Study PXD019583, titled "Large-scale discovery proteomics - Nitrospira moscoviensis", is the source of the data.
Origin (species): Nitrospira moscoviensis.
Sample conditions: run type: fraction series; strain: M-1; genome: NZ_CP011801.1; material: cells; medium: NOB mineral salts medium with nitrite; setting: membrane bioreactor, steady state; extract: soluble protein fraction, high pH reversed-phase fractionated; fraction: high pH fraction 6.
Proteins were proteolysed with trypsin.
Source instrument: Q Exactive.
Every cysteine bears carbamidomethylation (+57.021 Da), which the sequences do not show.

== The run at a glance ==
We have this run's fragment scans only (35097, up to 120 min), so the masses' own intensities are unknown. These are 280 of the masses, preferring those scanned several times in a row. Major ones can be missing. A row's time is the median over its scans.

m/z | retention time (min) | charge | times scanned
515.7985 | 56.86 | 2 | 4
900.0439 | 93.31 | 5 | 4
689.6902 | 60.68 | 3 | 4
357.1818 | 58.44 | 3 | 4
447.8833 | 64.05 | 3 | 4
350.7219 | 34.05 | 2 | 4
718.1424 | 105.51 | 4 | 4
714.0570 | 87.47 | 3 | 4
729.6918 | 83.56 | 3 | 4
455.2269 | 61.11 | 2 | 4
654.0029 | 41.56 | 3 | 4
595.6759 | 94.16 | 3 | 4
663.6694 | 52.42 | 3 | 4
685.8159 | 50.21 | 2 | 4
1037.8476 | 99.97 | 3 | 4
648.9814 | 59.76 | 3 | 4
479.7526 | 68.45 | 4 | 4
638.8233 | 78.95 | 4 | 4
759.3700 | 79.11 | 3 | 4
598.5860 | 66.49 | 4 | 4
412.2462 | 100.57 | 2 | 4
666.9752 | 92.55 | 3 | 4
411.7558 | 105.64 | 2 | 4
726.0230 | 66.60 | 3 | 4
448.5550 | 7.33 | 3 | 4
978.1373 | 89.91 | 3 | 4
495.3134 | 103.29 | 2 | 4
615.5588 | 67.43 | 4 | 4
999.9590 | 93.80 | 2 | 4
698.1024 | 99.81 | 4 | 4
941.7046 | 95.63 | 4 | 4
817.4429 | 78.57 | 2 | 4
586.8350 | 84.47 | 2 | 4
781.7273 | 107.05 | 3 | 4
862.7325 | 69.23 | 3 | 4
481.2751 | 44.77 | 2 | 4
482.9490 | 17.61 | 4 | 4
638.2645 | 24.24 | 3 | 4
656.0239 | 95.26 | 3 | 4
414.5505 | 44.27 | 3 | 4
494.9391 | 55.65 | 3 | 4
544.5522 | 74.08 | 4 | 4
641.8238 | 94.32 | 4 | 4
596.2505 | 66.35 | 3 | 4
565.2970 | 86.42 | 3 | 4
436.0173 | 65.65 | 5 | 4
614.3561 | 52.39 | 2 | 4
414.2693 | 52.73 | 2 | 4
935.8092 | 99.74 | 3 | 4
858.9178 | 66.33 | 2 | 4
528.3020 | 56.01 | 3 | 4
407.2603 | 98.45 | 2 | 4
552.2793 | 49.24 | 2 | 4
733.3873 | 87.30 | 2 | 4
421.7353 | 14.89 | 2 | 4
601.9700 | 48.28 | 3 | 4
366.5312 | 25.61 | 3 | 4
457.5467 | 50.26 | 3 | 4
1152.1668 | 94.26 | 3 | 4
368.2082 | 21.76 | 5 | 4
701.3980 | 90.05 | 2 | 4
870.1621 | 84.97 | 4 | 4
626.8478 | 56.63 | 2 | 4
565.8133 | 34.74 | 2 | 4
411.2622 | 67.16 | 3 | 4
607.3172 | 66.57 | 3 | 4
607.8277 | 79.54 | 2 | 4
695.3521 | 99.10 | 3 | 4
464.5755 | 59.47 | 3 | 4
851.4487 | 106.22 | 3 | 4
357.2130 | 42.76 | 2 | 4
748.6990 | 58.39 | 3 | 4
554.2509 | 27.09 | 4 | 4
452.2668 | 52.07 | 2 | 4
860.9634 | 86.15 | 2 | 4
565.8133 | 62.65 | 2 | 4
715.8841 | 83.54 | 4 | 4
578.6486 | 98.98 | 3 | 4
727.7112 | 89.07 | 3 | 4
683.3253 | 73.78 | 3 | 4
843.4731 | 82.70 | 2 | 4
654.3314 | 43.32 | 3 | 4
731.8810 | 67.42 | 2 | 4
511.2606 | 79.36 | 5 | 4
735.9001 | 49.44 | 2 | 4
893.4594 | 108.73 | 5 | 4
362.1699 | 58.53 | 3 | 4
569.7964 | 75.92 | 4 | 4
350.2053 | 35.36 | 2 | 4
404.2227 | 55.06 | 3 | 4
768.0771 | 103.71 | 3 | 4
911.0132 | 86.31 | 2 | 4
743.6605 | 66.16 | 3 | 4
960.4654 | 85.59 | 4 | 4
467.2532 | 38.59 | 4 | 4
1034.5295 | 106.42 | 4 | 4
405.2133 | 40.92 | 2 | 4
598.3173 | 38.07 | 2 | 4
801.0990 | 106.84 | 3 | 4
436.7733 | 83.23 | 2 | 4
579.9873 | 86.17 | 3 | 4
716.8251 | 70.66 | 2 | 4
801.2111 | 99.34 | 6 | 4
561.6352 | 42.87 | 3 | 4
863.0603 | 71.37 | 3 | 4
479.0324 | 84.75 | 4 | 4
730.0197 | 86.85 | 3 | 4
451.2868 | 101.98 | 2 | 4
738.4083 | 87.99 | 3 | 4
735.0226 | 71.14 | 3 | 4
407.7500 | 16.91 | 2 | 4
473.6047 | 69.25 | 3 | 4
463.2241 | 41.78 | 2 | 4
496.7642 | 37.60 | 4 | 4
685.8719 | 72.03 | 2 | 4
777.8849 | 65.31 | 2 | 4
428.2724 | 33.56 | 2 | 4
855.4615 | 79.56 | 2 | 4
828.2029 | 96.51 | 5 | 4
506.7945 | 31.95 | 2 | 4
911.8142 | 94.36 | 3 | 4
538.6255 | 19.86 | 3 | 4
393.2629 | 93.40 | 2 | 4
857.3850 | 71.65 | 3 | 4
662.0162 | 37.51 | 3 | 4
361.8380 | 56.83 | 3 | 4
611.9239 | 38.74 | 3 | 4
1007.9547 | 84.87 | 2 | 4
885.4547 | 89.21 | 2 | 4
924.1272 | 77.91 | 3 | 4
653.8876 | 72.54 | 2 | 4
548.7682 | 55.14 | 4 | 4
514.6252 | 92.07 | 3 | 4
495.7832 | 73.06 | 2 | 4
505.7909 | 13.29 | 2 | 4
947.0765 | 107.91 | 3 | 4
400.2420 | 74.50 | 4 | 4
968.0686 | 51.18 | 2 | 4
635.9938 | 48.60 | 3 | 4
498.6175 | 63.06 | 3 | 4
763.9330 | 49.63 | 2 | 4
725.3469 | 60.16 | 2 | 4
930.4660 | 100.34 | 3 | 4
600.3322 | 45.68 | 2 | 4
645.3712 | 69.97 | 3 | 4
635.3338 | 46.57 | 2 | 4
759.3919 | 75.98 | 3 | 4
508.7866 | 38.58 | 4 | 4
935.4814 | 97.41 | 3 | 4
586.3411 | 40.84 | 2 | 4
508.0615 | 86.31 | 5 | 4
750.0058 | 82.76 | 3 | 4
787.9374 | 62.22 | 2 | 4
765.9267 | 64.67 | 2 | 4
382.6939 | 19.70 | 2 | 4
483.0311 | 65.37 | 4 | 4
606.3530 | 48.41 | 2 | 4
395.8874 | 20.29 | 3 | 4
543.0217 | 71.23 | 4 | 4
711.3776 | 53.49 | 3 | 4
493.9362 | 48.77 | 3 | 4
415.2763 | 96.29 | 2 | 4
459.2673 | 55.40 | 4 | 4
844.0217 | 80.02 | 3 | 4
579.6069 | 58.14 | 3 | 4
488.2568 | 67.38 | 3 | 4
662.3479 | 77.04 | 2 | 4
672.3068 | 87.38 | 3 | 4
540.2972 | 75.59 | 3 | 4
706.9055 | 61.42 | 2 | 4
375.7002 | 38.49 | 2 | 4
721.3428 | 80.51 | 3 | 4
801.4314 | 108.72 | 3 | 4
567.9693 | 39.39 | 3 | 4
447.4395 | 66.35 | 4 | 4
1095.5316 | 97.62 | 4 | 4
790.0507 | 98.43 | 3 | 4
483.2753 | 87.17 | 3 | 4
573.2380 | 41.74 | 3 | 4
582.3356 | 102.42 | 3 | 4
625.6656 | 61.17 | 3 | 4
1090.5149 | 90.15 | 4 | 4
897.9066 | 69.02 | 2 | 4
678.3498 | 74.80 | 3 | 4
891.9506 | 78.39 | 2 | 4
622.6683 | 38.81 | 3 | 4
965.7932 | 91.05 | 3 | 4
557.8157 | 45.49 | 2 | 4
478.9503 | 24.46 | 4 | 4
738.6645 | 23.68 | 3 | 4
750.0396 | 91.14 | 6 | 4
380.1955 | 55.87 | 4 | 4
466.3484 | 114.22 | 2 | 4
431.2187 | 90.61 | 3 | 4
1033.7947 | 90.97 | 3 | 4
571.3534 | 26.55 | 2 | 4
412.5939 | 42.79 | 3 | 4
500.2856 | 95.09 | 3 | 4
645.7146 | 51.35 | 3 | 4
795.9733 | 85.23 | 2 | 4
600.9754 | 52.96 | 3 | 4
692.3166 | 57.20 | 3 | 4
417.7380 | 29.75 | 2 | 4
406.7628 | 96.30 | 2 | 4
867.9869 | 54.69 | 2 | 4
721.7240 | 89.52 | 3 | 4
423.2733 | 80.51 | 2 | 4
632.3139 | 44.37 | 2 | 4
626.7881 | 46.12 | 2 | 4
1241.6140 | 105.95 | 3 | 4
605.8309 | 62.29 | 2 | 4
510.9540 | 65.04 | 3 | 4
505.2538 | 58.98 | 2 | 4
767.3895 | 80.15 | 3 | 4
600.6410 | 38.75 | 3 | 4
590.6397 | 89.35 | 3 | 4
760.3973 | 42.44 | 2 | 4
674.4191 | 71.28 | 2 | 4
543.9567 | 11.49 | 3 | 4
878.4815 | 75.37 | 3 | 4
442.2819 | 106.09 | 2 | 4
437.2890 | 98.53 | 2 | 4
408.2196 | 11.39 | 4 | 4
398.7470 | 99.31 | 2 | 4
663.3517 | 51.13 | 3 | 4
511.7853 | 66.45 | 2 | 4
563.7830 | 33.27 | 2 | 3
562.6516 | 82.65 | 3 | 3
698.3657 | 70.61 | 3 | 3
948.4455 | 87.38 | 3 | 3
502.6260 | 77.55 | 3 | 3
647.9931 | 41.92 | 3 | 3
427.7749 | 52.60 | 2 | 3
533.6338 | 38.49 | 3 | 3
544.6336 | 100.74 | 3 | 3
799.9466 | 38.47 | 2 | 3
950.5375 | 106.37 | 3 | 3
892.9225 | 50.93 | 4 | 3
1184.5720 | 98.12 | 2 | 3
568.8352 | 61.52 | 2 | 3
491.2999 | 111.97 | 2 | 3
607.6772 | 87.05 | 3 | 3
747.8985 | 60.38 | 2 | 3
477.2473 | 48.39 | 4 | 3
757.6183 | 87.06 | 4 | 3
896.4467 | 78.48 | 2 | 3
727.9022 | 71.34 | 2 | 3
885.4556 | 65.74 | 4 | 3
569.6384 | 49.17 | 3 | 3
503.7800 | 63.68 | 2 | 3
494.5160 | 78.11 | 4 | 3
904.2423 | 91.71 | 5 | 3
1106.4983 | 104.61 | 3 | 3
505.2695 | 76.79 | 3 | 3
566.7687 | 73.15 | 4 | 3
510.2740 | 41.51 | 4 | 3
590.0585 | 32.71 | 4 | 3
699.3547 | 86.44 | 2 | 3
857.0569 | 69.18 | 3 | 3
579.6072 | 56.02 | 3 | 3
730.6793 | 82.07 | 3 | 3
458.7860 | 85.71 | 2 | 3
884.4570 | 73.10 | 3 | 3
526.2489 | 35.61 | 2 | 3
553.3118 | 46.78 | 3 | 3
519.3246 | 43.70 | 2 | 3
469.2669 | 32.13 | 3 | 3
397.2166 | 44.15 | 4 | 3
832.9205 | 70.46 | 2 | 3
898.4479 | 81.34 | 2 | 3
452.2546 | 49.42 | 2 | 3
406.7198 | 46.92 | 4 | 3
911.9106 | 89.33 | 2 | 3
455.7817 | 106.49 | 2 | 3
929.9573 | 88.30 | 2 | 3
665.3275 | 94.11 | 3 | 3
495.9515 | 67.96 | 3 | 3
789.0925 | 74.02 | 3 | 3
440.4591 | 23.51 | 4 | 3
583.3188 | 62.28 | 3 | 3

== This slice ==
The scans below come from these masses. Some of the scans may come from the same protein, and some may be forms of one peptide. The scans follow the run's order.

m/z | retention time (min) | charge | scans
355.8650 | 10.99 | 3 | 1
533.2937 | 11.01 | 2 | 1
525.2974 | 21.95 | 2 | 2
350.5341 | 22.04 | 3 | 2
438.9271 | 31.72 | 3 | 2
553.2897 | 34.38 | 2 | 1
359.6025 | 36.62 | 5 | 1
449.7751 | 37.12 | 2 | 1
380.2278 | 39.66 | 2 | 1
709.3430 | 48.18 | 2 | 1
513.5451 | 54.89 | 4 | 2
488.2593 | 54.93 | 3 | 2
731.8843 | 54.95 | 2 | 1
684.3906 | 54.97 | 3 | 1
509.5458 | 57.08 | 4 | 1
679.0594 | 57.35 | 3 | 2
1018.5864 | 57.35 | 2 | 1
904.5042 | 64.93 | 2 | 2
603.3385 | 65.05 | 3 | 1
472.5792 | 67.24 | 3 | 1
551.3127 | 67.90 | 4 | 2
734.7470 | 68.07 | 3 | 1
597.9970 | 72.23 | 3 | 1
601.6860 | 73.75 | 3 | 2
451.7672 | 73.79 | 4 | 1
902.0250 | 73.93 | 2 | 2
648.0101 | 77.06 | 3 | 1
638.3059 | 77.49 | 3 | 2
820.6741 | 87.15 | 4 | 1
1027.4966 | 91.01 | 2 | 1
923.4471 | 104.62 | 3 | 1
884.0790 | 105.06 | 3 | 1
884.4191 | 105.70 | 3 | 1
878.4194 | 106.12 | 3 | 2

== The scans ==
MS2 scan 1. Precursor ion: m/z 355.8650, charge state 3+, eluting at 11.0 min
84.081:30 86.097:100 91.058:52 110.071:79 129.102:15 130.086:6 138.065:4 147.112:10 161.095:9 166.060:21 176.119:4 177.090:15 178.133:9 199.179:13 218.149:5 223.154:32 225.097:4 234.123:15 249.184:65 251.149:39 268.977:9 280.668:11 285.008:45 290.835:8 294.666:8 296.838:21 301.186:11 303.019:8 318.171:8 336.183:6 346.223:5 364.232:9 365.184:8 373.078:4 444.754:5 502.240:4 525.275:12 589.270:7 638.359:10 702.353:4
Rank 1: LHILSHM[Oxidation]AK
Probability correct: 0.99
Runners-up: none in contention
Annotated peaks: 84.081 -> imm K-NH3 | 86.097 -> imm L/I | 110.071 -> imm H | 129.102 -> y1-H2O | 130.086 -> y1-NH3 | 147.112 -> y1 | 218.149 -> y2 | 223.154 -> a2 | 225.097 -> internal-SH | 251.149 -> b2 | 301.186 -> y3-CH4SO | 318.171 -> y8^3+ | 346.223 -> b3-H2O | 364.232 -> b3 | 365.184 -> y3 | 502.240 -> y4 | 525.275 -> y5-CH4SO | 589.270 -> y5 | 638.359 -> y6-CH4SO | 702.353 -> y6

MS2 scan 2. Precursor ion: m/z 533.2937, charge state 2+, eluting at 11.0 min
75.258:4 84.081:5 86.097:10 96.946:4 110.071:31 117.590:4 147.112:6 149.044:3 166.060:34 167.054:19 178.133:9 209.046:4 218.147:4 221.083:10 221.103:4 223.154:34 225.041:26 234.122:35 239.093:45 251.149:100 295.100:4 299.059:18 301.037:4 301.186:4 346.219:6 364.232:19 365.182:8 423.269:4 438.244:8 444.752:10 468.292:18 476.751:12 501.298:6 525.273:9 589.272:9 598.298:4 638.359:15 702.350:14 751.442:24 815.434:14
Same neutral mass as scan 1, at another charge and at about the same time. Recurring here: scan 1's b2, b3, y1, y2, y3, y5 and y6.
Rank 1: LHILSHM[Oxidation]AK
Probability correct: 0.99
Runners-up: none in contention
Annotated peaks: 84.081 -> imm K-NH3 | 86.097 -> imm L/I | 110.071 -> imm H | 147.112 -> y1 | 218.147 -> y2 | 223.154 -> a2 | 251.149 -> b2 | 301.186 -> y3-CH4SO | 346.219 -> b3-H2O | 364.232 -> b3 | 365.182 -> y3 | 438.244 -> y4-CH4SO | 444.752 -> y8-CH4SO^2+ | 476.751 -> y8^2+ | 525.273 -> y5-CH4SO | 589.272 -> y5 | 638.359 -> y6-CH4SO | 702.350 -> y6 | 751.442 -> y7-CH4SO | 815.434 -> y7

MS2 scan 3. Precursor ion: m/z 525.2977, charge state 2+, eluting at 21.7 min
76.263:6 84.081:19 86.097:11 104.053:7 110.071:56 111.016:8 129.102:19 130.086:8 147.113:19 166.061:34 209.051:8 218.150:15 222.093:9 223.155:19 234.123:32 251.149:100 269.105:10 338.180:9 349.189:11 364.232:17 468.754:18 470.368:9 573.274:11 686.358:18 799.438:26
Compared with scan 2, the neutral mass is about 15.99 Da lighter. Recurring here: scan 2's b2, b3, y1 and y2. Shifted by that mass, divided by the ion's charge: scan 2's y3 to 349.189, y5 to 573.274, y6 to 686.358, y7 to 799.438, y8^2+ to 468.754.
Rank 1: LHILSHMAK
Probability correct: 0.99
Runners-up: none in contention
Annotated peaks: 84.081 -> imm K-NH3 | 86.097 -> imm L/I | 104.053 -> imm M | 110.071 -> imm H | 129.102 -> y1-H2O | 130.086 -> y1-NH3 | 147.113 -> y1 | 218.150 -> y2 | 223.155 -> a2 | 251.149 -> b2 | 269.105 -> internal-HM | 338.180 -> internal-LSH | 349.189 -> y3 | 364.232 -> b3 | 468.754 -> y8^2+ | 573.274 -> y5 | 686.358 -> y6 | 799.438 -> y7

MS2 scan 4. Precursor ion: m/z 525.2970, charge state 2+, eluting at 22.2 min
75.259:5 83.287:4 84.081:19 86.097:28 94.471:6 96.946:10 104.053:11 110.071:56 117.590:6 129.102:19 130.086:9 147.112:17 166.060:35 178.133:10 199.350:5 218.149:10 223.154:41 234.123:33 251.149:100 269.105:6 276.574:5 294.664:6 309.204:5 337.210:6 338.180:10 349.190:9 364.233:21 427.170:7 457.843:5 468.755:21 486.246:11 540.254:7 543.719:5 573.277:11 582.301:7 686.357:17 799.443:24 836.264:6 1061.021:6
Same precursor as scan 3 and at about the same time. The peaks in common include scan 3's b3, y1, y2, y3, y5, y6, y7 and y8^2+.
Rank 1: LHILSHMAK
Probability correct: 0.99
Runners-up: none in contention
Annotated peaks: 84.081 -> imm K-NH3 | 86.097 -> imm L/I | 104.053 -> imm M | 110.071 -> imm H | 129.102 -> y1-H2O | 130.086 -> y1-NH3 | 147.112 -> y1 | 218.149 -> y2 | 223.154 -> a2 | 251.149 -> b2 | 269.105 -> internal-HM | 338.180 -> internal-LSH | 349.190 -> y3 | 364.233 -> b3 | 427.170 -> internal-SHMA | 468.755 -> y8^2+ | 486.246 -> y4 | 573.277 -> y5 | 686.357 -> y6 | 799.443 -> y7

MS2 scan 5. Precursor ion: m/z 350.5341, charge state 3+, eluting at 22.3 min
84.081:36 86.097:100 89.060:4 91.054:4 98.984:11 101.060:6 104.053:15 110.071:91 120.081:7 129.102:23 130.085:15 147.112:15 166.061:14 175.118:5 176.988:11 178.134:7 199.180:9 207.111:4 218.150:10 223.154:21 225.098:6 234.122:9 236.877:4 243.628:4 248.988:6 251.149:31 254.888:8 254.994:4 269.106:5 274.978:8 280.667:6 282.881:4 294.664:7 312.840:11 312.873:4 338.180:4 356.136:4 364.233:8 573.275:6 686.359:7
Same neutral mass as scan 3, at another charge. Recurring here: scan 3's b2, b3, y1, y2, y5 and y6.
Rank 1: LHILSHMAK
Probability correct: 0.99
Runners-up: none in contention
Annotated peaks: 84.081 -> imm K-NH3 | 86.097 -> imm L/I | 104.053 -> imm M | 110.071 -> imm H | 129.102 -> y1-H2O | 130.085 -> y1-NH3 | 147.112 -> y1 | 218.150 -> y2 | 223.154 -> a2 | 225.098 -> internal-SH | 243.628 -> y4^2+ | 251.149 -> b2 | 269.106 -> internal-HM | 312.840 -> y8^3+ | 338.180 -> internal-LSH | 356.136 -> internal-SHM | 364.233 -> b3 | 573.275 -> y5 | 686.359 -> y6

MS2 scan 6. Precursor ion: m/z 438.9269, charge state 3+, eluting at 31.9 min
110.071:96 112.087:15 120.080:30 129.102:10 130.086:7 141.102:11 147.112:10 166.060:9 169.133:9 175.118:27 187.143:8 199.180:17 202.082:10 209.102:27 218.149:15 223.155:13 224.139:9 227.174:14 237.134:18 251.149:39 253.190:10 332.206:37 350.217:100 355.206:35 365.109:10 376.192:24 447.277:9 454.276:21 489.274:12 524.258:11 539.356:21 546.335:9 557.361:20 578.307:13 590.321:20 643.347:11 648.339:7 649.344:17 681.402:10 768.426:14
Rank 1: HLVPVSNLVHAK at M+1
Probability correct: 0.99
Runners-up: none in contention
Annotated peaks: 110.071 -> imm H | 129.102 -> y1-H2O | 130.086 -> y1-NH3 | 147.112 -> y1 | 202.082 -> internal-SN | 209.102 -> internal-HA | 218.149 -> y2 | 223.155 -> a2 | 224.139 -> b4^2+ | 237.134 -> internal-VH | 251.149 -> b2 | 332.206 -> b3-H2O | 350.217 -> b3 | 355.206 -> y3 | 447.277 -> b4 | 454.276 -> y4 | 546.335 -> b5 | 681.402 -> y6 | 768.426 -> y7

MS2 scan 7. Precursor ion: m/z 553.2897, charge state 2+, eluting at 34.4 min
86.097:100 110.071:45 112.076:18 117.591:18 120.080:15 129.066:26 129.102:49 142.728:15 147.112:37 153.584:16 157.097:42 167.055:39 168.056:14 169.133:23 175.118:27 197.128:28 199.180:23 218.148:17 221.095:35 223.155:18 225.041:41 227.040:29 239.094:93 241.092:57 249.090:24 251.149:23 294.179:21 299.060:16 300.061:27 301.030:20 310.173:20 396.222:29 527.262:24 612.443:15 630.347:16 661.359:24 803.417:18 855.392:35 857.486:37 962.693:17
Rank 1: M[Oxidation]TPVQAMIAK
Probability correct: 0.90
Runners-up: none in contention
Annotated peaks: 86.097 -> imm L/I | 129.102 -> y1-H2O | 147.112 -> y1 | 218.148 -> y2 | 221.095 -> a2 | 249.090 -> b2 | 396.222 -> internal-PVQA | 527.262 -> internal-PVQAM | 661.359 -> y6 | 857.486 -> y8

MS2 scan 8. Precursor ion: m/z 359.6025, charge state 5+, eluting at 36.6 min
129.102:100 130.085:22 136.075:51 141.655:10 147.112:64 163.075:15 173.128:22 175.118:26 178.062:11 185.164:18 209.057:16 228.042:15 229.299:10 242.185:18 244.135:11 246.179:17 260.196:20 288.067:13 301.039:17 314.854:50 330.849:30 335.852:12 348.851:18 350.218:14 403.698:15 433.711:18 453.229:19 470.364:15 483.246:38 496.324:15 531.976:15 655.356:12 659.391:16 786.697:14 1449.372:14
Rank 1: none found

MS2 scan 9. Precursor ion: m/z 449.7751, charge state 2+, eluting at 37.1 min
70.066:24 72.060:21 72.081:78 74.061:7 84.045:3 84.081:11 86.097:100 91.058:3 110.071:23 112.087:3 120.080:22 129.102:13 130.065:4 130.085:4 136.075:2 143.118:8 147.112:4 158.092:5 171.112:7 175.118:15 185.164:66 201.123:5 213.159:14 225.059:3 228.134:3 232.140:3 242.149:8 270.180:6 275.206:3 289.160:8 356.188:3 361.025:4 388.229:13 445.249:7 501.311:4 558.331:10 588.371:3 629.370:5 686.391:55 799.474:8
Rank 1: VLGALNVGR
Probability correct: 0.99
Runners-up: none in contention
Annotated peaks: 72.081 -> imm V | 86.097 -> imm L/I | 112.087 -> imm R-NH3 | 143.118 -> internal-LG-CO | 158.092 -> y1-NH3 | 171.112 -> internal-LG | 175.118 -> y1 | 185.164 -> a2 | 213.159 -> b2 | 228.134 -> internal-LN | 232.140 -> y2 | 242.149 -> internal-LGA | 270.180 -> b3 | 356.188 -> internal-GALN | 445.249 -> y4 | 558.331 -> y5 | 629.370 -> y6 | 686.391 -> y7 | 799.474 -> y8

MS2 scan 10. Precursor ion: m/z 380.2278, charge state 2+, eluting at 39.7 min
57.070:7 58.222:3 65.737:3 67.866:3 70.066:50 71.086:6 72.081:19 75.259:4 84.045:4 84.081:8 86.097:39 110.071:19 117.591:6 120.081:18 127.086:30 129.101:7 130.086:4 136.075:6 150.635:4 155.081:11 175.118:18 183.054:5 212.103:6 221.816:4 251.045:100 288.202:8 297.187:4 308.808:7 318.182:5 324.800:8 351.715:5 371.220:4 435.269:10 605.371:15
Rank 1: GPGIFLR
Probability correct: 0.99
Runners-up: none in contention
Annotated peaks: 70.066 -> imm P | 86.097 -> imm L/I | 120.081 -> imm F | 127.086 -> a2 | 155.081 -> b2 | 175.118 -> y1 | 212.103 -> b3 | 288.202 -> y2 | 318.182 -> internal-GIF | 351.715 -> y6^2+ | 371.220 -> p-H2O^2+ | 435.269 -> y3 | 605.371 -> y5

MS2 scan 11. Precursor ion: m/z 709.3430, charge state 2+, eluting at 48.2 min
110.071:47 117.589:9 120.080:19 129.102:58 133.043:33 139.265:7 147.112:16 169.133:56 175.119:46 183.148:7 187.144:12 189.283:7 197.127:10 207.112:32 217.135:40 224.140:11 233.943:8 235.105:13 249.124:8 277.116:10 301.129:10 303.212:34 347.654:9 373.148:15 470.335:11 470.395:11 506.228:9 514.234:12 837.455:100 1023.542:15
Rank 1: SFCSVPLLSHDR
Probability correct: 0.90
Runners-up: none in contention
Annotated peaks: 110.071 -> imm H | 120.080 -> imm F | 133.043 -> imm C(cam) | 169.133 -> internal-VP-CO | 175.119 -> y1 | 197.127 -> internal-VP | 207.112 -> a2 | 235.105 -> b2 | 514.234 -> y4 | 837.455 -> y7 | 1023.542 -> y9

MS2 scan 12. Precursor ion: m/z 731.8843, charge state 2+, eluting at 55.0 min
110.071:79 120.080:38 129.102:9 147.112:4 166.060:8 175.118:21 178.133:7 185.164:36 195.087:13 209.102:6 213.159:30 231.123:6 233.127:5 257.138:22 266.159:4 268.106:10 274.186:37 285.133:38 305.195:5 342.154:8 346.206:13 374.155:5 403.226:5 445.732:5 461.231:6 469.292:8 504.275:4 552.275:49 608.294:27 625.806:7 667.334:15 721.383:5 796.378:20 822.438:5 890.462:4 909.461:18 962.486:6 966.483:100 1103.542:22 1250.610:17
Rank 1: IVFHGLEYTEVR
Probability correct: 0.99
Runners-up: none in contention
Annotated peaks: 110.071 -> imm H | 120.080 -> imm F | 175.118 -> y1 | 185.164 -> a2 | 195.087 -> internal-HG | 213.159 -> b2 | 257.138 -> internal-FH-CO | 274.186 -> y2 | 285.133 -> internal-FH | 342.154 -> internal-FHG | 403.226 -> y3 | 504.275 -> y4 | 552.275 -> y9^2+ | 625.806 -> y10^2+ | 667.334 -> y5 | 796.378 -> y6 | 909.461 -> y7 | 966.483 -> y8 | 1103.542 -> y9 | 1250.610 -> y10
Looks chimeric with: KHHAPYGVFEGM[Oxidation]TIFDAGAK, 3+, precursor 731.35. Ions: 147.112 -> y1 | 266.159 -> b2 | 346.206 -> y4 | 461.231 -> y5 | 721.383 -> y7 | 890.462 -> b8

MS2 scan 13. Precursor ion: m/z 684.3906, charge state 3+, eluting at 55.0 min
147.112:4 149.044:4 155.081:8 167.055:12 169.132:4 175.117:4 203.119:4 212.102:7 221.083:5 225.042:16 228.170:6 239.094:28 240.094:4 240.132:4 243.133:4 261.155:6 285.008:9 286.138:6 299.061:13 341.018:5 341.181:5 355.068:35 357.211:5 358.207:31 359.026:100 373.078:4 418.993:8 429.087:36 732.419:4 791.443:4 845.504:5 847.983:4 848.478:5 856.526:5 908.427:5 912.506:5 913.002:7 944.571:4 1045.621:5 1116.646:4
Rank 1: VKELVAQPIRDAIM[Oxidation]IPNK
Probability correct: 0.90
Runners-up: none in contention
Annotated peaks: 147.112 -> y1 | 228.170 -> b2 | 261.155 -> y2 | 341.181 -> y3-NH3 | 357.211 -> b3 | 358.207 -> y3 | 791.443 -> y14^2+ | 847.983 -> y15^2+ | 848.478 -> b8-NH3 | 912.506 -> y16^2+ | 913.002 -> y16^2+ isotope

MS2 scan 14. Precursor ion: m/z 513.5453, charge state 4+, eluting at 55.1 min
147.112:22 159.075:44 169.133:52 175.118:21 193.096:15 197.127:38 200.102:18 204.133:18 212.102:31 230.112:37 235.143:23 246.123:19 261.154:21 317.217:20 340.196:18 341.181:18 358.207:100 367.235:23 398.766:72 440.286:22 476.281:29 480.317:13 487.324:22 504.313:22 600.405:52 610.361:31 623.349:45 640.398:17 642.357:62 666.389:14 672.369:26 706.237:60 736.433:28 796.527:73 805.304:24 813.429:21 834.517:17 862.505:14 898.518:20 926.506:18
The same neutral mass as scan 13, in a different charge state and at about the same time. Shared peaks include that scan's y1, y2 and y3.
Rank 1: VKELVAQPIRDAIM[Oxidation]IPNK
Probability correct: 0.90
Runners-up: none in contention
Annotated peaks: 147.112 -> y1 | 261.154 -> y2 | 340.196 -> y3-H2O | 341.181 -> y3-NH3 | 358.207 -> y3 | 610.361 -> y11-CH4SO^2+ | 640.398 -> b6 | 642.357 -> y11^2+

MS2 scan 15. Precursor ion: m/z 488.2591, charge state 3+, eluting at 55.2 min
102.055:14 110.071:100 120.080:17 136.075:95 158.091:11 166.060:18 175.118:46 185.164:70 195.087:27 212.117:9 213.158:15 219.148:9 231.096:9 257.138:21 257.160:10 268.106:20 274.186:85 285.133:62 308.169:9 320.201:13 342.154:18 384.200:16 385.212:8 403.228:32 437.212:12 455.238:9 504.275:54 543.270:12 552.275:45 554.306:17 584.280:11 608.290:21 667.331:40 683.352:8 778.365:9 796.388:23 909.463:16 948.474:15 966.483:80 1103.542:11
Same neutral mass as scan 12, at another charge and at about the same time. Shared peaks include that scan's y2, y3, y4, y5, y7, y8, y9 and y9^2+.
Rank 1: IVFHGLEYTEVR
Probability correct: 0.99
Runners-up: none in contention
Annotated peaks: 102.055 -> imm E | 110.071 -> imm H | 120.080 -> imm F | 136.075 -> imm Y | 158.091 -> y1-NH3 | 175.118 -> y1 | 185.164 -> a2 | 195.087 -> internal-HG | 213.158 -> b2 | 231.096 -> internal-TE | 257.138 -> internal-FH-CO | 257.160 -> y2-NH3 | 274.186 -> y2 | 285.133 -> internal-FH | 308.169 -> internal-HGL | 342.154 -> internal-FHG | 384.200 -> internal-VFH | 403.228 -> y3 | 437.212 -> internal-HGLE | 455.238 -> y7^2+ | 504.275 -> y4 | 543.270 -> y9-H2O^2+ | 552.275 -> y9^2+ | 554.306 -> b5 | 667.331 -> y5 | 778.365 -> y6-H2O | 909.463 -> y7 | 948.474 -> y8-H2O | 966.483 -> y8 | 1103.542 -> y9

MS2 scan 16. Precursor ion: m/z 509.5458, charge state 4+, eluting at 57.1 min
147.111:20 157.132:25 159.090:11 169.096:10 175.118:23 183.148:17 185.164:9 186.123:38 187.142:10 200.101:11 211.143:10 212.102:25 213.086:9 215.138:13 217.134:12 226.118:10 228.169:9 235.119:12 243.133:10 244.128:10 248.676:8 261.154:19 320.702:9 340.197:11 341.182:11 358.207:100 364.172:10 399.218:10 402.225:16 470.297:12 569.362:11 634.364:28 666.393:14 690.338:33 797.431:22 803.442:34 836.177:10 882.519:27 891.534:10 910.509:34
Relative to scan 13, the neutral mass is about 16.00 Da lighter. Recurring here: scan 13's b2, y1, y2 and y3.
Rank 1: VKELVAQPIRDAIMIPNK
Probability correct: 0.90
Runners-up: none in contention
Annotated peaks: 147.111 -> y1 | 211.143 -> b2-NH3 | 228.169 -> b2 | 244.128 -> y2-NH3 | 261.154 -> y2 | 320.702 -> b6^2+ | 340.197 -> y3-H2O | 341.182 -> y3-NH3 | 358.207 -> y3 | 470.297 -> b4 | 569.362 -> b5 | 634.364 -> y11^2+ | 666.393 -> internal-PIRDAI

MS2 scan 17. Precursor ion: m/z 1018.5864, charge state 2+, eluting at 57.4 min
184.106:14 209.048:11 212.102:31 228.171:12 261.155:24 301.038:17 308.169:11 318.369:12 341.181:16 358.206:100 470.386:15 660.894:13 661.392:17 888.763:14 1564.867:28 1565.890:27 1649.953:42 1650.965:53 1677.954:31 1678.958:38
Rank 1: VKELVAQPIRDAIMIPNK at M+1
Probability correct: 0.90
Runners-up: none in contention
Annotated peaks: 184.106 -> internal-PN-CO | 212.102 -> internal-PN | 228.171 -> b2 | 261.155 -> y2 | 341.181 -> y3-NH3 | 358.206 -> y3 | 660.894 -> b12^2+ | 661.392 -> b12^2+ isotope | 1564.867 -> b14 | 1565.890 -> y14 | 1677.954 -> b15 | 1678.958 -> y15

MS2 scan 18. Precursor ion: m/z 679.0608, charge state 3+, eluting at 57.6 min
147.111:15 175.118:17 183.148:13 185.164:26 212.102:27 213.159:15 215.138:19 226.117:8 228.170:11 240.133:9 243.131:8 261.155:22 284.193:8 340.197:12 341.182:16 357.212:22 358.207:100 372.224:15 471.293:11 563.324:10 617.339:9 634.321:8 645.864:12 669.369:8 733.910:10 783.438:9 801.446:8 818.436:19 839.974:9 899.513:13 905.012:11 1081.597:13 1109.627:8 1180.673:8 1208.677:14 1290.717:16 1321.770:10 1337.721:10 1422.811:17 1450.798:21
The same neutral mass as scan 16, in a different charge state and at about the same time. Recurring here: scan 16's b2, y1, y2 and y3.
Rank 1: VKELVAQPIRDAIMIPNK
Probability correct: 0.90
Runners-up: none in contention
Annotated peaks: 147.111 -> y1 | 228.170 -> b2 | 261.155 -> y2 | 284.193 -> internal-LVA | 340.197 -> y3-H2O | 341.182 -> y3-NH3 | 357.212 -> b3 | 358.207 -> y3 | 471.293 -> y4 | 733.910 -> y13^2+ | 783.438 -> y14^2+ | 839.974 -> y15^2+

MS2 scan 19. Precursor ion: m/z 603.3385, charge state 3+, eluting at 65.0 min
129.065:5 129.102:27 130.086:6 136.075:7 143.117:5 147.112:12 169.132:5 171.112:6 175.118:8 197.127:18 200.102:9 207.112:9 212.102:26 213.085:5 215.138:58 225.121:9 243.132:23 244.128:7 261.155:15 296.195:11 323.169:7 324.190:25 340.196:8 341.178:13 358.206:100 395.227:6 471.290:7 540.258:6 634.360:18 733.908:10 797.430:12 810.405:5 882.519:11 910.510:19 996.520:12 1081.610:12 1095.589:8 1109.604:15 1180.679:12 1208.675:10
Against scan 16, the neutral mass is about 227.16 Da lighter. The peaks in common include scan 16's y1, y2, y3 and y11^2+. Shifted by that mass: that scan's b4 to 243.132 (b2 here).
Rank 1: ELVAQPIRDAIMIPNK
Probability correct: 0.90
Runners-up: none in contention
Annotated peaks: 129.102 -> y1-H2O | 130.086 -> y1-NH3 | 143.117 -> internal-VA-CO | 147.112 -> y1 | 171.112 -> internal-VA | 200.102 -> internal-AQ | 212.102 -> internal-PN | 215.138 -> a2 | 225.121 -> b2-H2O | 243.132 -> b2 | 244.128 -> y2-NH3 | 261.155 -> y2 | 324.190 -> b3-H2O | 340.196 -> y3-H2O | 341.178 -> y3-NH3 | 358.206 -> y3 | 395.227 -> b4-H2O | 471.290 -> y4 | 634.360 -> y11^2+ | 733.908 -> y13^2+

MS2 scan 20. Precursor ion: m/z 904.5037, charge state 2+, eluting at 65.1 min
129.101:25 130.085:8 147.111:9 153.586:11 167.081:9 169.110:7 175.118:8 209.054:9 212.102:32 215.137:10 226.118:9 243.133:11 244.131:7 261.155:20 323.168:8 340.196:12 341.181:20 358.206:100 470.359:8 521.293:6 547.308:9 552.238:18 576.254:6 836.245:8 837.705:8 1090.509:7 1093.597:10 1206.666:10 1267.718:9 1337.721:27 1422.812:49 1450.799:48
Same neutral mass as scan 19, in a different charge state and at about the same time. The peaks in common include that scan's b2, y1, y2 and y3.
Rank 1: ELVAQPIRDAIMIPNK
Probability correct: 0.99
Runners-up: none in contention
Annotated peaks: 129.101 -> y1-H2O | 130.085 -> y1-NH3 | 147.111 -> y1 | 212.102 -> internal-PN | 215.137 -> a2 | 226.118 -> internal-QP | 243.133 -> b2 | 244.131 -> y2-NH3 | 261.155 -> y2 | 340.196 -> y3-H2O | 341.181 -> y3-NH3 | 358.206 -> y3 | 547.308 -> b10^2+ | 1093.597 -> b10 | 1206.666 -> b11 | 1267.718 -> y11 | 1337.721 -> b12 | 1422.812 -> a13 | 1450.799 -> b13

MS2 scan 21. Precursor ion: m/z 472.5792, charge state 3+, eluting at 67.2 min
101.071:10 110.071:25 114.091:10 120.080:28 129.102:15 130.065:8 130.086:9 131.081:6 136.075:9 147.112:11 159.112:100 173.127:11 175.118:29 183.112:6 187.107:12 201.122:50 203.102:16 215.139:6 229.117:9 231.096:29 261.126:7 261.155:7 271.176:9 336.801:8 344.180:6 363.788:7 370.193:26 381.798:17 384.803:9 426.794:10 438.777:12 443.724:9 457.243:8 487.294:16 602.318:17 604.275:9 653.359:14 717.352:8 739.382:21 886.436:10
Rank 1: SVTELFHDLAQR
Probability correct: 0.99
Runners-up: none in contention
Annotated peaks: 101.071 -> imm Q | 110.071 -> imm H | 120.080 -> imm F | 159.112 -> a2 | 173.127 -> internal-VT-CO | 175.118 -> y1 | 183.112 -> internal-VT-H2O | 187.107 -> b2 | 201.122 -> internal-VT | 203.102 -> internal-TE-CO | 229.117 -> internal-DL | 231.096 -> internal-TE | 344.180 -> internal-TEL | 370.193 -> y6^2+ | 443.724 -> y7^2+ | 487.294 -> y4 | 602.318 -> y5 | 739.382 -> y6 | 886.436 -> y7

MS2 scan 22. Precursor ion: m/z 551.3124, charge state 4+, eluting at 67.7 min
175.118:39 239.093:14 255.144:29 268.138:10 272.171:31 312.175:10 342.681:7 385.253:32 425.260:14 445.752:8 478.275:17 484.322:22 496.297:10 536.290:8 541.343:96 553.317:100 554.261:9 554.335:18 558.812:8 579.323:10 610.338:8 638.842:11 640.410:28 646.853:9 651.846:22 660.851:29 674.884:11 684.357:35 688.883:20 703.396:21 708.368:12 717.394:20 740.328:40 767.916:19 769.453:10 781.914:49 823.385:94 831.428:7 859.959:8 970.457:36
Rank 1: ADGRGPADIRPITIEVGVLPR
Probability correct: 0.99
Runners-up: none in contention
Annotated peaks: 175.118 -> y1 | 255.144 -> y2-NH3 | 272.171 -> y2 | 385.253 -> y3 | 484.322 -> y4 | 541.343 -> y5 | 554.261 -> b6 | 640.410 -> y6 | 651.846 -> b13-H2O^2+ | 660.851 -> b13^2+ | 717.394 -> b14^2+ | 740.328 -> b8 | 769.453 -> y7 | 781.914 -> b15^2+ | 859.959 -> b17^2+

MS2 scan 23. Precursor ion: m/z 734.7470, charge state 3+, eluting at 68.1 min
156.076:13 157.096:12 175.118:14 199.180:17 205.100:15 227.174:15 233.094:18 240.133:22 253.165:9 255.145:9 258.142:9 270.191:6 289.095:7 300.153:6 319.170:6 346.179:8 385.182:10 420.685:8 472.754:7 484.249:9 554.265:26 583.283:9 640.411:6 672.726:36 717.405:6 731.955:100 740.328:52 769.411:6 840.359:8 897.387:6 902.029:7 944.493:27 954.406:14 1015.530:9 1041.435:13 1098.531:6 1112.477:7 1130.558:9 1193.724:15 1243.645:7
The same neutral mass as scan 22, in a different charge state and at about the same time. The peaks in common include that scan's b6, b8, y1 and y6.
Rank 1: ADGRGPADIRPITIEVGVLPR
Probability correct: 0.90
Runners-up: none in contention
Annotated peaks: 175.118 -> y1 | 255.145 -> y2-NH3 | 300.153 -> internal-ADI | 554.265 -> b6 | 640.411 -> y6 | 672.726 -> y19^3+ | 731.955 -> y13^2+ | 740.328 -> b8 | 902.029 -> y17^2+ | 1193.724 -> y11

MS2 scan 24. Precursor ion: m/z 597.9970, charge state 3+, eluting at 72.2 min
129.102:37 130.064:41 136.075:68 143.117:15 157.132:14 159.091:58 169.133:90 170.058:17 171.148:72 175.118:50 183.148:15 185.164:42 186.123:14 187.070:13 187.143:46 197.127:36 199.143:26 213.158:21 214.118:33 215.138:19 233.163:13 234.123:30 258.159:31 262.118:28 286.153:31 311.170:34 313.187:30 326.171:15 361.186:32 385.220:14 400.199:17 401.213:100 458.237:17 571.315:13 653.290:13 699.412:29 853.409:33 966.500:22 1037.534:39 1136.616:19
Rank 1: VVPVNFVALSLHDPER
Probability correct: 0.99
Runners-up: none in contention
Annotated peaks: 171.148 -> a2 | 175.118 -> y1 | 199.143 -> b2 | 286.153 -> y2-H2O | 311.170 -> internal-PVN | 361.186 -> internal-VNF | 401.213 -> y3 | 458.237 -> internal-PVNF | 653.290 -> y5 | 853.409 -> y7 | 966.500 -> y8 | 1037.534 -> y9 | 1136.616 -> y10

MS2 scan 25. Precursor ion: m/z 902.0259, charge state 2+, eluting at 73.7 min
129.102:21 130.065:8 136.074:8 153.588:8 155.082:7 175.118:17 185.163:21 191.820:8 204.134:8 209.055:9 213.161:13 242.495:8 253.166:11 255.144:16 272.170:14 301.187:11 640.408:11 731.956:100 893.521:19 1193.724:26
Relative to scan 23, this peptide measures about 399.18 Da lighter. Shared peaks include scan 23's y1, y6, y11 and y13^2+. Shifted by that mass: scan 23's b6 to 155.082 (b2 here).
Rank 1: GPADIRPITIEVGVLPR
Probability correct: 0.90
Runners-up: none in contention
Annotated peaks: 155.082 -> b2 | 175.118 -> y1 | 185.163 -> internal-VL-CO | 213.161 -> internal-VL | 255.144 -> y2-NH3 | 272.170 -> y2 | 640.408 -> y6 | 731.956 -> y13^2+ | 893.521 -> p-NH3^2+ | 1193.724 -> y11

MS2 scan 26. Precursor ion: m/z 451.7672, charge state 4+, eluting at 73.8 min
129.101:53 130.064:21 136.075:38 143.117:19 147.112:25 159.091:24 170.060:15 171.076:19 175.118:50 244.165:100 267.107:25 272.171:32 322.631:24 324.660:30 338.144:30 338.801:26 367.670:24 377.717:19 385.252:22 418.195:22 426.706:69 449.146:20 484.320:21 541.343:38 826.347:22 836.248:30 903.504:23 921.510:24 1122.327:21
Rank 1: GPADIRPITIEVGVLPR at M+1
Probability correct: 0.90
Runners-up: none in contention
Annotated peaks: 175.118 -> y1 | 272.171 -> y2 | 385.252 -> y3 | 484.320 -> y4 | 541.343 -> y5 | 903.504 -> b9-H2O | 921.510 -> b9

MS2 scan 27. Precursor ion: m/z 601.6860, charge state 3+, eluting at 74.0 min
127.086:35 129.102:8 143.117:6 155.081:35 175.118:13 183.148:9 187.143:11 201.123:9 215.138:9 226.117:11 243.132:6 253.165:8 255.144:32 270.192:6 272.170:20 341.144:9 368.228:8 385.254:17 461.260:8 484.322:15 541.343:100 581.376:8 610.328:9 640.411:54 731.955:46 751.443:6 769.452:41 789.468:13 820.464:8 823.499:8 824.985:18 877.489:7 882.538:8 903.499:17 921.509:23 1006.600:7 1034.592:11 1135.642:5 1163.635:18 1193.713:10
Same neutral mass as scan 25, at another charge and at about the same time. Recurring here: that scan's b2, y1, y2, y6, y11 and y13^2+.
Rank 1: GPADIRPITIEVGVLPR
Probability correct: 0.99
Runners-up: none in contention
Annotated peaks: 127.086 -> a2 | 155.081 -> b2 | 175.118 -> y1 | 187.143 -> internal-IT-CO | 215.138 -> internal-IT | 226.117 -> b3 | 243.132 -> internal-IE | 255.144 -> y2-NH3 | 270.192 -> internal-IR | 272.170 -> y2 | 341.144 -> b4 | 368.228 -> y3-NH3 | 385.254 -> y3 | 461.260 -> b9^2+ | 484.322 -> y4 | 541.343 -> y5 | 610.328 -> b6 | 640.411 -> y6 | 731.955 -> y13^2+ | 751.443 -> y7-H2O | 769.452 -> y7 | 789.468 -> y14^2+ | 820.464 -> b8 | 824.985 -> y15^2+ | 882.538 -> y8 | 903.499 -> b9-H2O | 921.509 -> b9 | 1006.600 -> a10 | 1034.592 -> b10 | 1135.642 -> a11 | 1163.635 -> b11 | 1193.713 -> y11

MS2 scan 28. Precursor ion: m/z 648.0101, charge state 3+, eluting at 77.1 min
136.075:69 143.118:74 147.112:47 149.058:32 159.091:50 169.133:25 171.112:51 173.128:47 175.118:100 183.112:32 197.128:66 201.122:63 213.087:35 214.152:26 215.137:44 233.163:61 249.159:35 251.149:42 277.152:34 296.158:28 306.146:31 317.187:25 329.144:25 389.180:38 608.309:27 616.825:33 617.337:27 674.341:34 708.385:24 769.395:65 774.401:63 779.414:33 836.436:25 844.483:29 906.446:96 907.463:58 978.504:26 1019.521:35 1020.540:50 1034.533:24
Rank 1: [Gln->pyro-Glu]-QIAVTVDNVLHHQDLTR
Probability correct: 0.99
Runners-up: none in contention
Annotated peaks: 175.118 -> y1 | 197.128 -> a2 | 296.158 -> b3 | 329.144 -> internal-VDN | 608.309 -> y10-NH3^2+ | 616.825 -> y10^2+ | 674.341 -> y11^2+ | 769.395 -> y6 | 774.401 -> y13^2+ | 906.446 -> y7 | 907.463 -> y16-NH3^2+ | 1019.521 -> y8

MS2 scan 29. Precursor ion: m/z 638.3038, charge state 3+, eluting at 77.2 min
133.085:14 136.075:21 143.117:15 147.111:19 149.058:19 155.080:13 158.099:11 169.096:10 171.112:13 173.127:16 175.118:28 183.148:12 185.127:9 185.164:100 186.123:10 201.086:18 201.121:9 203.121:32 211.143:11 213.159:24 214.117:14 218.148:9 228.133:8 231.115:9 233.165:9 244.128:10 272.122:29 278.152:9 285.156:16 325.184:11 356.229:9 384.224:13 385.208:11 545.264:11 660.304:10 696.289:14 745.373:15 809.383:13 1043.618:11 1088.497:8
Rank 1: none found

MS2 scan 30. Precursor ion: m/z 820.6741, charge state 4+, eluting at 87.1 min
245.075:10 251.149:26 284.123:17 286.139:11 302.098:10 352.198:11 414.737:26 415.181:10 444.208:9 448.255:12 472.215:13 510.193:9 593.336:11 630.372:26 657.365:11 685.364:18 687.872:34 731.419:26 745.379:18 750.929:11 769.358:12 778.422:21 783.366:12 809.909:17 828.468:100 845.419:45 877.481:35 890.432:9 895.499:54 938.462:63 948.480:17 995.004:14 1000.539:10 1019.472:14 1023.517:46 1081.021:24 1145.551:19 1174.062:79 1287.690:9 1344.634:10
Rank 1: LHTLQANVPADLIGGHEEPLDETPTGLVWR at M+1
Probability correct: 0.90
Runners-up: none in contention
Annotated peaks: 245.075 -> internal-DE | 251.149 -> b2 | 284.123 -> internal-PAD | 352.198 -> b3 | 414.737 -> y7^2+ | 593.336 -> b5 | 630.372 -> y5 | 685.364 -> b13-NH3^2+ | 731.419 -> y6 | 745.379 -> y20^3+ | 778.422 -> b7 | 828.468 -> y7 | 877.481 -> b8 | 938.462 -> y17-NH3^2+ | 948.480 -> b18^2+ | 995.004 -> y18-NH3^2+

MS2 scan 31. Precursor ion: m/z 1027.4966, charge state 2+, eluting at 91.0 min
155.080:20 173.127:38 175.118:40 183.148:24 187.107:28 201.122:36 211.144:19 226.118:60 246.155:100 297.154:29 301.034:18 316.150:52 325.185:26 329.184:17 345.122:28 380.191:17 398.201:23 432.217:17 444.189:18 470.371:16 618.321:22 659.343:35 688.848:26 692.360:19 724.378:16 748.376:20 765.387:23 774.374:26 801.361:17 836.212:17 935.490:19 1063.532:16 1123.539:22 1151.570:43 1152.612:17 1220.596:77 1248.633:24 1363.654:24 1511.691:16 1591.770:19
Rank 1: SLDVGAFDGQQGLFSVADAR at M+1
Probability correct: 0.99
Runners-up: none in contention
Annotated peaks: 173.127 -> a2 | 175.118 -> y1 | 201.122 -> b2 | 246.155 -> y2 | 316.150 -> b3 | 432.217 -> y4 | 618.321 -> y6 | 765.387 -> y7 | 935.490 -> y9 | 1248.633 -> y12 | 1363.654 -> y13

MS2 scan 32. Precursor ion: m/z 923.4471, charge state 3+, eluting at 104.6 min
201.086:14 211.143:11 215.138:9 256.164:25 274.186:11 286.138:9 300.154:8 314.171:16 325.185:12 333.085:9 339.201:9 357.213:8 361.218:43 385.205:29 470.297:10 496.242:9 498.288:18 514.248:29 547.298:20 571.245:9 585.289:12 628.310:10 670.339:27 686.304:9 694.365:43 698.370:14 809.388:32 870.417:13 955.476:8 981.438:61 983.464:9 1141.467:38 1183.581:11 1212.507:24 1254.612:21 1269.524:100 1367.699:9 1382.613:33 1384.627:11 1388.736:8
Rank 1: not identified

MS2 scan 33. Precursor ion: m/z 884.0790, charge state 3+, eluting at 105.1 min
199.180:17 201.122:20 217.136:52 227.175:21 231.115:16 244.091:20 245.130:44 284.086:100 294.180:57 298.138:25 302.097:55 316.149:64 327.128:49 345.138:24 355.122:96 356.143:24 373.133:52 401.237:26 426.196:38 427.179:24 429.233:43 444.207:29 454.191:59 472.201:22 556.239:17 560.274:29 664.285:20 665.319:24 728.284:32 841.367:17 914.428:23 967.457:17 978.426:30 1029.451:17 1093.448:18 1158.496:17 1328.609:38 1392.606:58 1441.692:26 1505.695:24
Rank 1: EGDAVMILSDILGLEDHLGDM[Oxidation]DFK at M+1
Probability correct: 0.99
Runners-up: none in contention
Annotated peaks: 199.180 -> internal-IL-CO | 201.122 -> internal-LS | 217.136 -> internal-MI-CO | 227.175 -> internal-IL | 231.115 -> internal-VM | 244.091 -> internal-GDA | 245.130 -> internal-MI | 284.086 -> b3-H2O | 294.180 -> y2 | 298.138 -> internal-LSD-H2O | 302.097 -> b3 | 316.149 -> internal-LSD | 327.128 -> y5-H2O^2+ | 345.138 -> a4 | 355.122 -> b4-H2O | 373.133 -> b4 | 429.233 -> internal-ILSD | 444.207 -> a5 | 454.191 -> b5-H2O | 472.201 -> b5 | 556.239 -> y4 | 664.285 -> y6-CH4SO | 728.284 -> y6 | 841.367 -> y7 | 914.428 -> y8-CH4SO | 967.457 -> y17^2+ | 978.426 -> y8 | 1029.451 -> y9-CH4SO | 1093.448 -> y9 | 1158.496 -> y10-CH4SO | 1328.609 -> y12-CH4SO | 1392.606 -> y12 | 1441.692 -> y13-CH4SO | 1505.695 -> y13

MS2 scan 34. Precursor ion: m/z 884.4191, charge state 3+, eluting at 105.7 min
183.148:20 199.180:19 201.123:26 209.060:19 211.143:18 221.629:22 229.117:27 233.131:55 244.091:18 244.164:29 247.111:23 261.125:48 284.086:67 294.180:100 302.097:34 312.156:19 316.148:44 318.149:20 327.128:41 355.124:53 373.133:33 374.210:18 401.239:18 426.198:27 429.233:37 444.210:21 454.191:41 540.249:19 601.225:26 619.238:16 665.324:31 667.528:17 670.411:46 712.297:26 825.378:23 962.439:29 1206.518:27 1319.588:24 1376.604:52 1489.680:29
Rank 1: EGDAVM[Oxidation]ILSDILGLEDHLGDMDFK at M+2
Probability correct: 0.99
Runners-up: none in contention
Annotated peaks: 201.123 -> internal-LS | 229.117 -> internal-DI | 233.131 -> internal-M[Oxidation]I-CO | 244.091 -> internal-GDA | 247.111 -> internal-VM[Oxidation] | 261.125 -> internal-M[Oxidation]I | 284.086 -> b3-H2O | 294.180 -> y2 | 302.097 -> b3 | 316.148 -> internal-LSD | 318.149 -> internal-AVM[Oxidation] | 355.124 -> b4-H2O | 373.133 -> b4 | 374.210 -> internal-M[Oxidation]IL | 429.233 -> internal-ILSD | 454.191 -> b5-H2O | 540.249 -> y4 | 601.225 -> b6-H2O | 619.238 -> b6 | 712.297 -> y6 | 825.378 -> y7 | 962.439 -> y8 | 1206.518 -> y10 | 1319.588 -> y11 | 1376.604 -> y12 | 1489.680 -> y13

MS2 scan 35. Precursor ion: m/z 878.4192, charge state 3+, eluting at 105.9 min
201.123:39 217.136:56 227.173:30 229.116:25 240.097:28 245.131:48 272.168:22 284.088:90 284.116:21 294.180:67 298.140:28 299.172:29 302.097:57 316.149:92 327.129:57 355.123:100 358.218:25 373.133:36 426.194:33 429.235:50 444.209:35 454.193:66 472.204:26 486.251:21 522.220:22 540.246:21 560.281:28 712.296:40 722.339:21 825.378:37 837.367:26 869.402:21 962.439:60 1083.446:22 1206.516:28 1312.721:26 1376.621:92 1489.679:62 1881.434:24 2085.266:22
Rank 1: EGDAVMILSDILGLEDHLGDMDFK
Probability correct: 0.90
Runners-up: none in contention
Annotated peaks: 201.123 -> internal-LS | 217.136 -> internal-MI-CO | 227.173 -> internal-IL | 229.116 -> internal-DI | 245.131 -> internal-MI | 284.088 -> b3-H2O | 294.180 -> y2 | 298.140 -> internal-LSD-H2O | 302.097 -> b3 | 316.149 -> internal-LSD | 355.123 -> b4-H2O | 358.218 -> internal-MIL | 373.133 -> b4 | 429.235 -> internal-ILSD | 444.209 -> a5 | 454.193 -> b5-H2O | 472.204 -> b5 | 540.246 -> y4 | 712.296 -> y6 | 825.378 -> y7 | 962.439 -> y8 | 1206.516 -> y10 | 1376.621 -> y12 | 1489.679 -> y13

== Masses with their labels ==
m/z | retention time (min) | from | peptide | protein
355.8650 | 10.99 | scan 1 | LHILSHM[Oxidation]AK | pnp
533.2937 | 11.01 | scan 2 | LHILSHM[Oxidation]AK | pnp
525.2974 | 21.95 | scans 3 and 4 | LHILSHMAK | pnp
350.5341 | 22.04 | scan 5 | LHILSHMAK | pnp
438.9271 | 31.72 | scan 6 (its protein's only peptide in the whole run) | HLVPVSNLVHAK at M+1 | Uncharacterized protein (A0A0K2GDT2) (rests on one peptide)
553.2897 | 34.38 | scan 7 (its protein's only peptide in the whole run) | M[Oxidation]TPVQAMIAK | ABC-type transport system, permease component (A0A0K2G9I9) (rests on one peptide)
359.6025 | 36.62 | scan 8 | not assigned | -
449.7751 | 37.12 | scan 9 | VLGALNVGR | HyfR-type DNA-binding transcriptional activator (Modular protein) (A0A0K2G7B6)
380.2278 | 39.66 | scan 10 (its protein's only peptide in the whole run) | GPGIFLR | rnpA (rests on one peptide)
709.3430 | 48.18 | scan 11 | SFCSVPLLSHDR | HyfR-type DNA-binding transcriptional activator (Modular protein) (A0A0K2G7B6)
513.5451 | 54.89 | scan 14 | VKELVAQPIRDAIM[Oxidation]IPNK | pnp
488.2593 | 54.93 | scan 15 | IVFHGLEYTEVR | pnp
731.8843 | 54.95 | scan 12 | IVFHGLEYTEVR | pnp
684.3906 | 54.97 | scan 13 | VKELVAQPIRDAIM[Oxidation]IPNK | pnp
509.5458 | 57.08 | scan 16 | VKELVAQPIRDAIMIPNK | pnp
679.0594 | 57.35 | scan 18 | VKELVAQPIRDAIMIPNK | pnp
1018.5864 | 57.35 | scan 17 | VKELVAQPIRDAIMIPNK at M+1 | pnp
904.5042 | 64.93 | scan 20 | ELVAQPIRDAIMIPNK | pnp
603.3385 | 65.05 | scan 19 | ELVAQPIRDAIMIPNK | pnp
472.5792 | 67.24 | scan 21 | SVTELFHDLAQR | HyfR-type DNA-binding transcriptional activator (Modular protein) (A0A0K2G7B6)
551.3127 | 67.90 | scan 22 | ADGRGPADIRPITIEVGVLPR | pnp
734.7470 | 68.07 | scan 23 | ADGRGPADIRPITIEVGVLPR | pnp
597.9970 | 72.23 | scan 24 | VVPVNFVALSLHDPER | HyfR-type DNA-binding transcriptional activator (Modular protein) (A0A0K2G7B6)
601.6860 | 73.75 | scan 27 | GPADIRPITIEVGVLPR | pnp
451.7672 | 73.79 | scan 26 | GPADIRPITIEVGVLPR at M+1 | pnp
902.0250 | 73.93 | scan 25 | GPADIRPITIEVGVLPR | pnp
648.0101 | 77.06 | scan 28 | [Gln->pyro-Glu]-QIAVTVDNVLHHQDLTR | HyfR-type DNA-binding transcriptional activator (Modular protein) (A0A0K2G7B6)
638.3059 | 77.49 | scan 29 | not assigned | -
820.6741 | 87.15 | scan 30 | LHTLQANVPADLIGGHEEPLDETPTGLVWR at M+1 | HyfR-type DNA-binding transcriptional activator (Modular protein) (A0A0K2G7B6)
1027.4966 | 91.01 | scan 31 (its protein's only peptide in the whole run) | SLDVGAFDGQQGLFSVADAR at M+1 | Aminoglycoside phosphotransferase domain-containing protein (A0A0K2GHY0) (rests on one peptide)
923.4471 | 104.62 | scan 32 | not assigned | -
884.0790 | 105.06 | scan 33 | EGDAVMILSDILGLEDHLGDM[Oxidation]DFK at M+1 | pnp
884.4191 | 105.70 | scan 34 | EGDAVM[Oxidation]ILSDILGLEDHLGDMDFK at M+2 | pnp
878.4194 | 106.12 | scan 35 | EGDAVMILSDILGLEDHLGDMDFK | pnp

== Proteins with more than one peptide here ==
- Scans 1, 2, 3, 4, 5, 12, 13, 14, 15, 16, 17, 18, 19, 20, 22, 23, 25, 26, 27, 33, 34 and 35: 7 peptides of Polyribonucleotide nucleotidyltransferase (pnp, A0A0K2GJQ2). These scans cover residues 244-261, 293-304, 314-334, 469-492 and 529-537 of its 705 residues.
- Scans 9, 11, 21, 24, 28 and 30: 6 peptides of HyfR-type DNA-binding transcriptional activator (Modular protein) (NITMOv2_0435, A0A0K2G7B6). These scans cover residues 38-49, 53-68, 73-102, 172-188 and 482-502 of its 869 residues.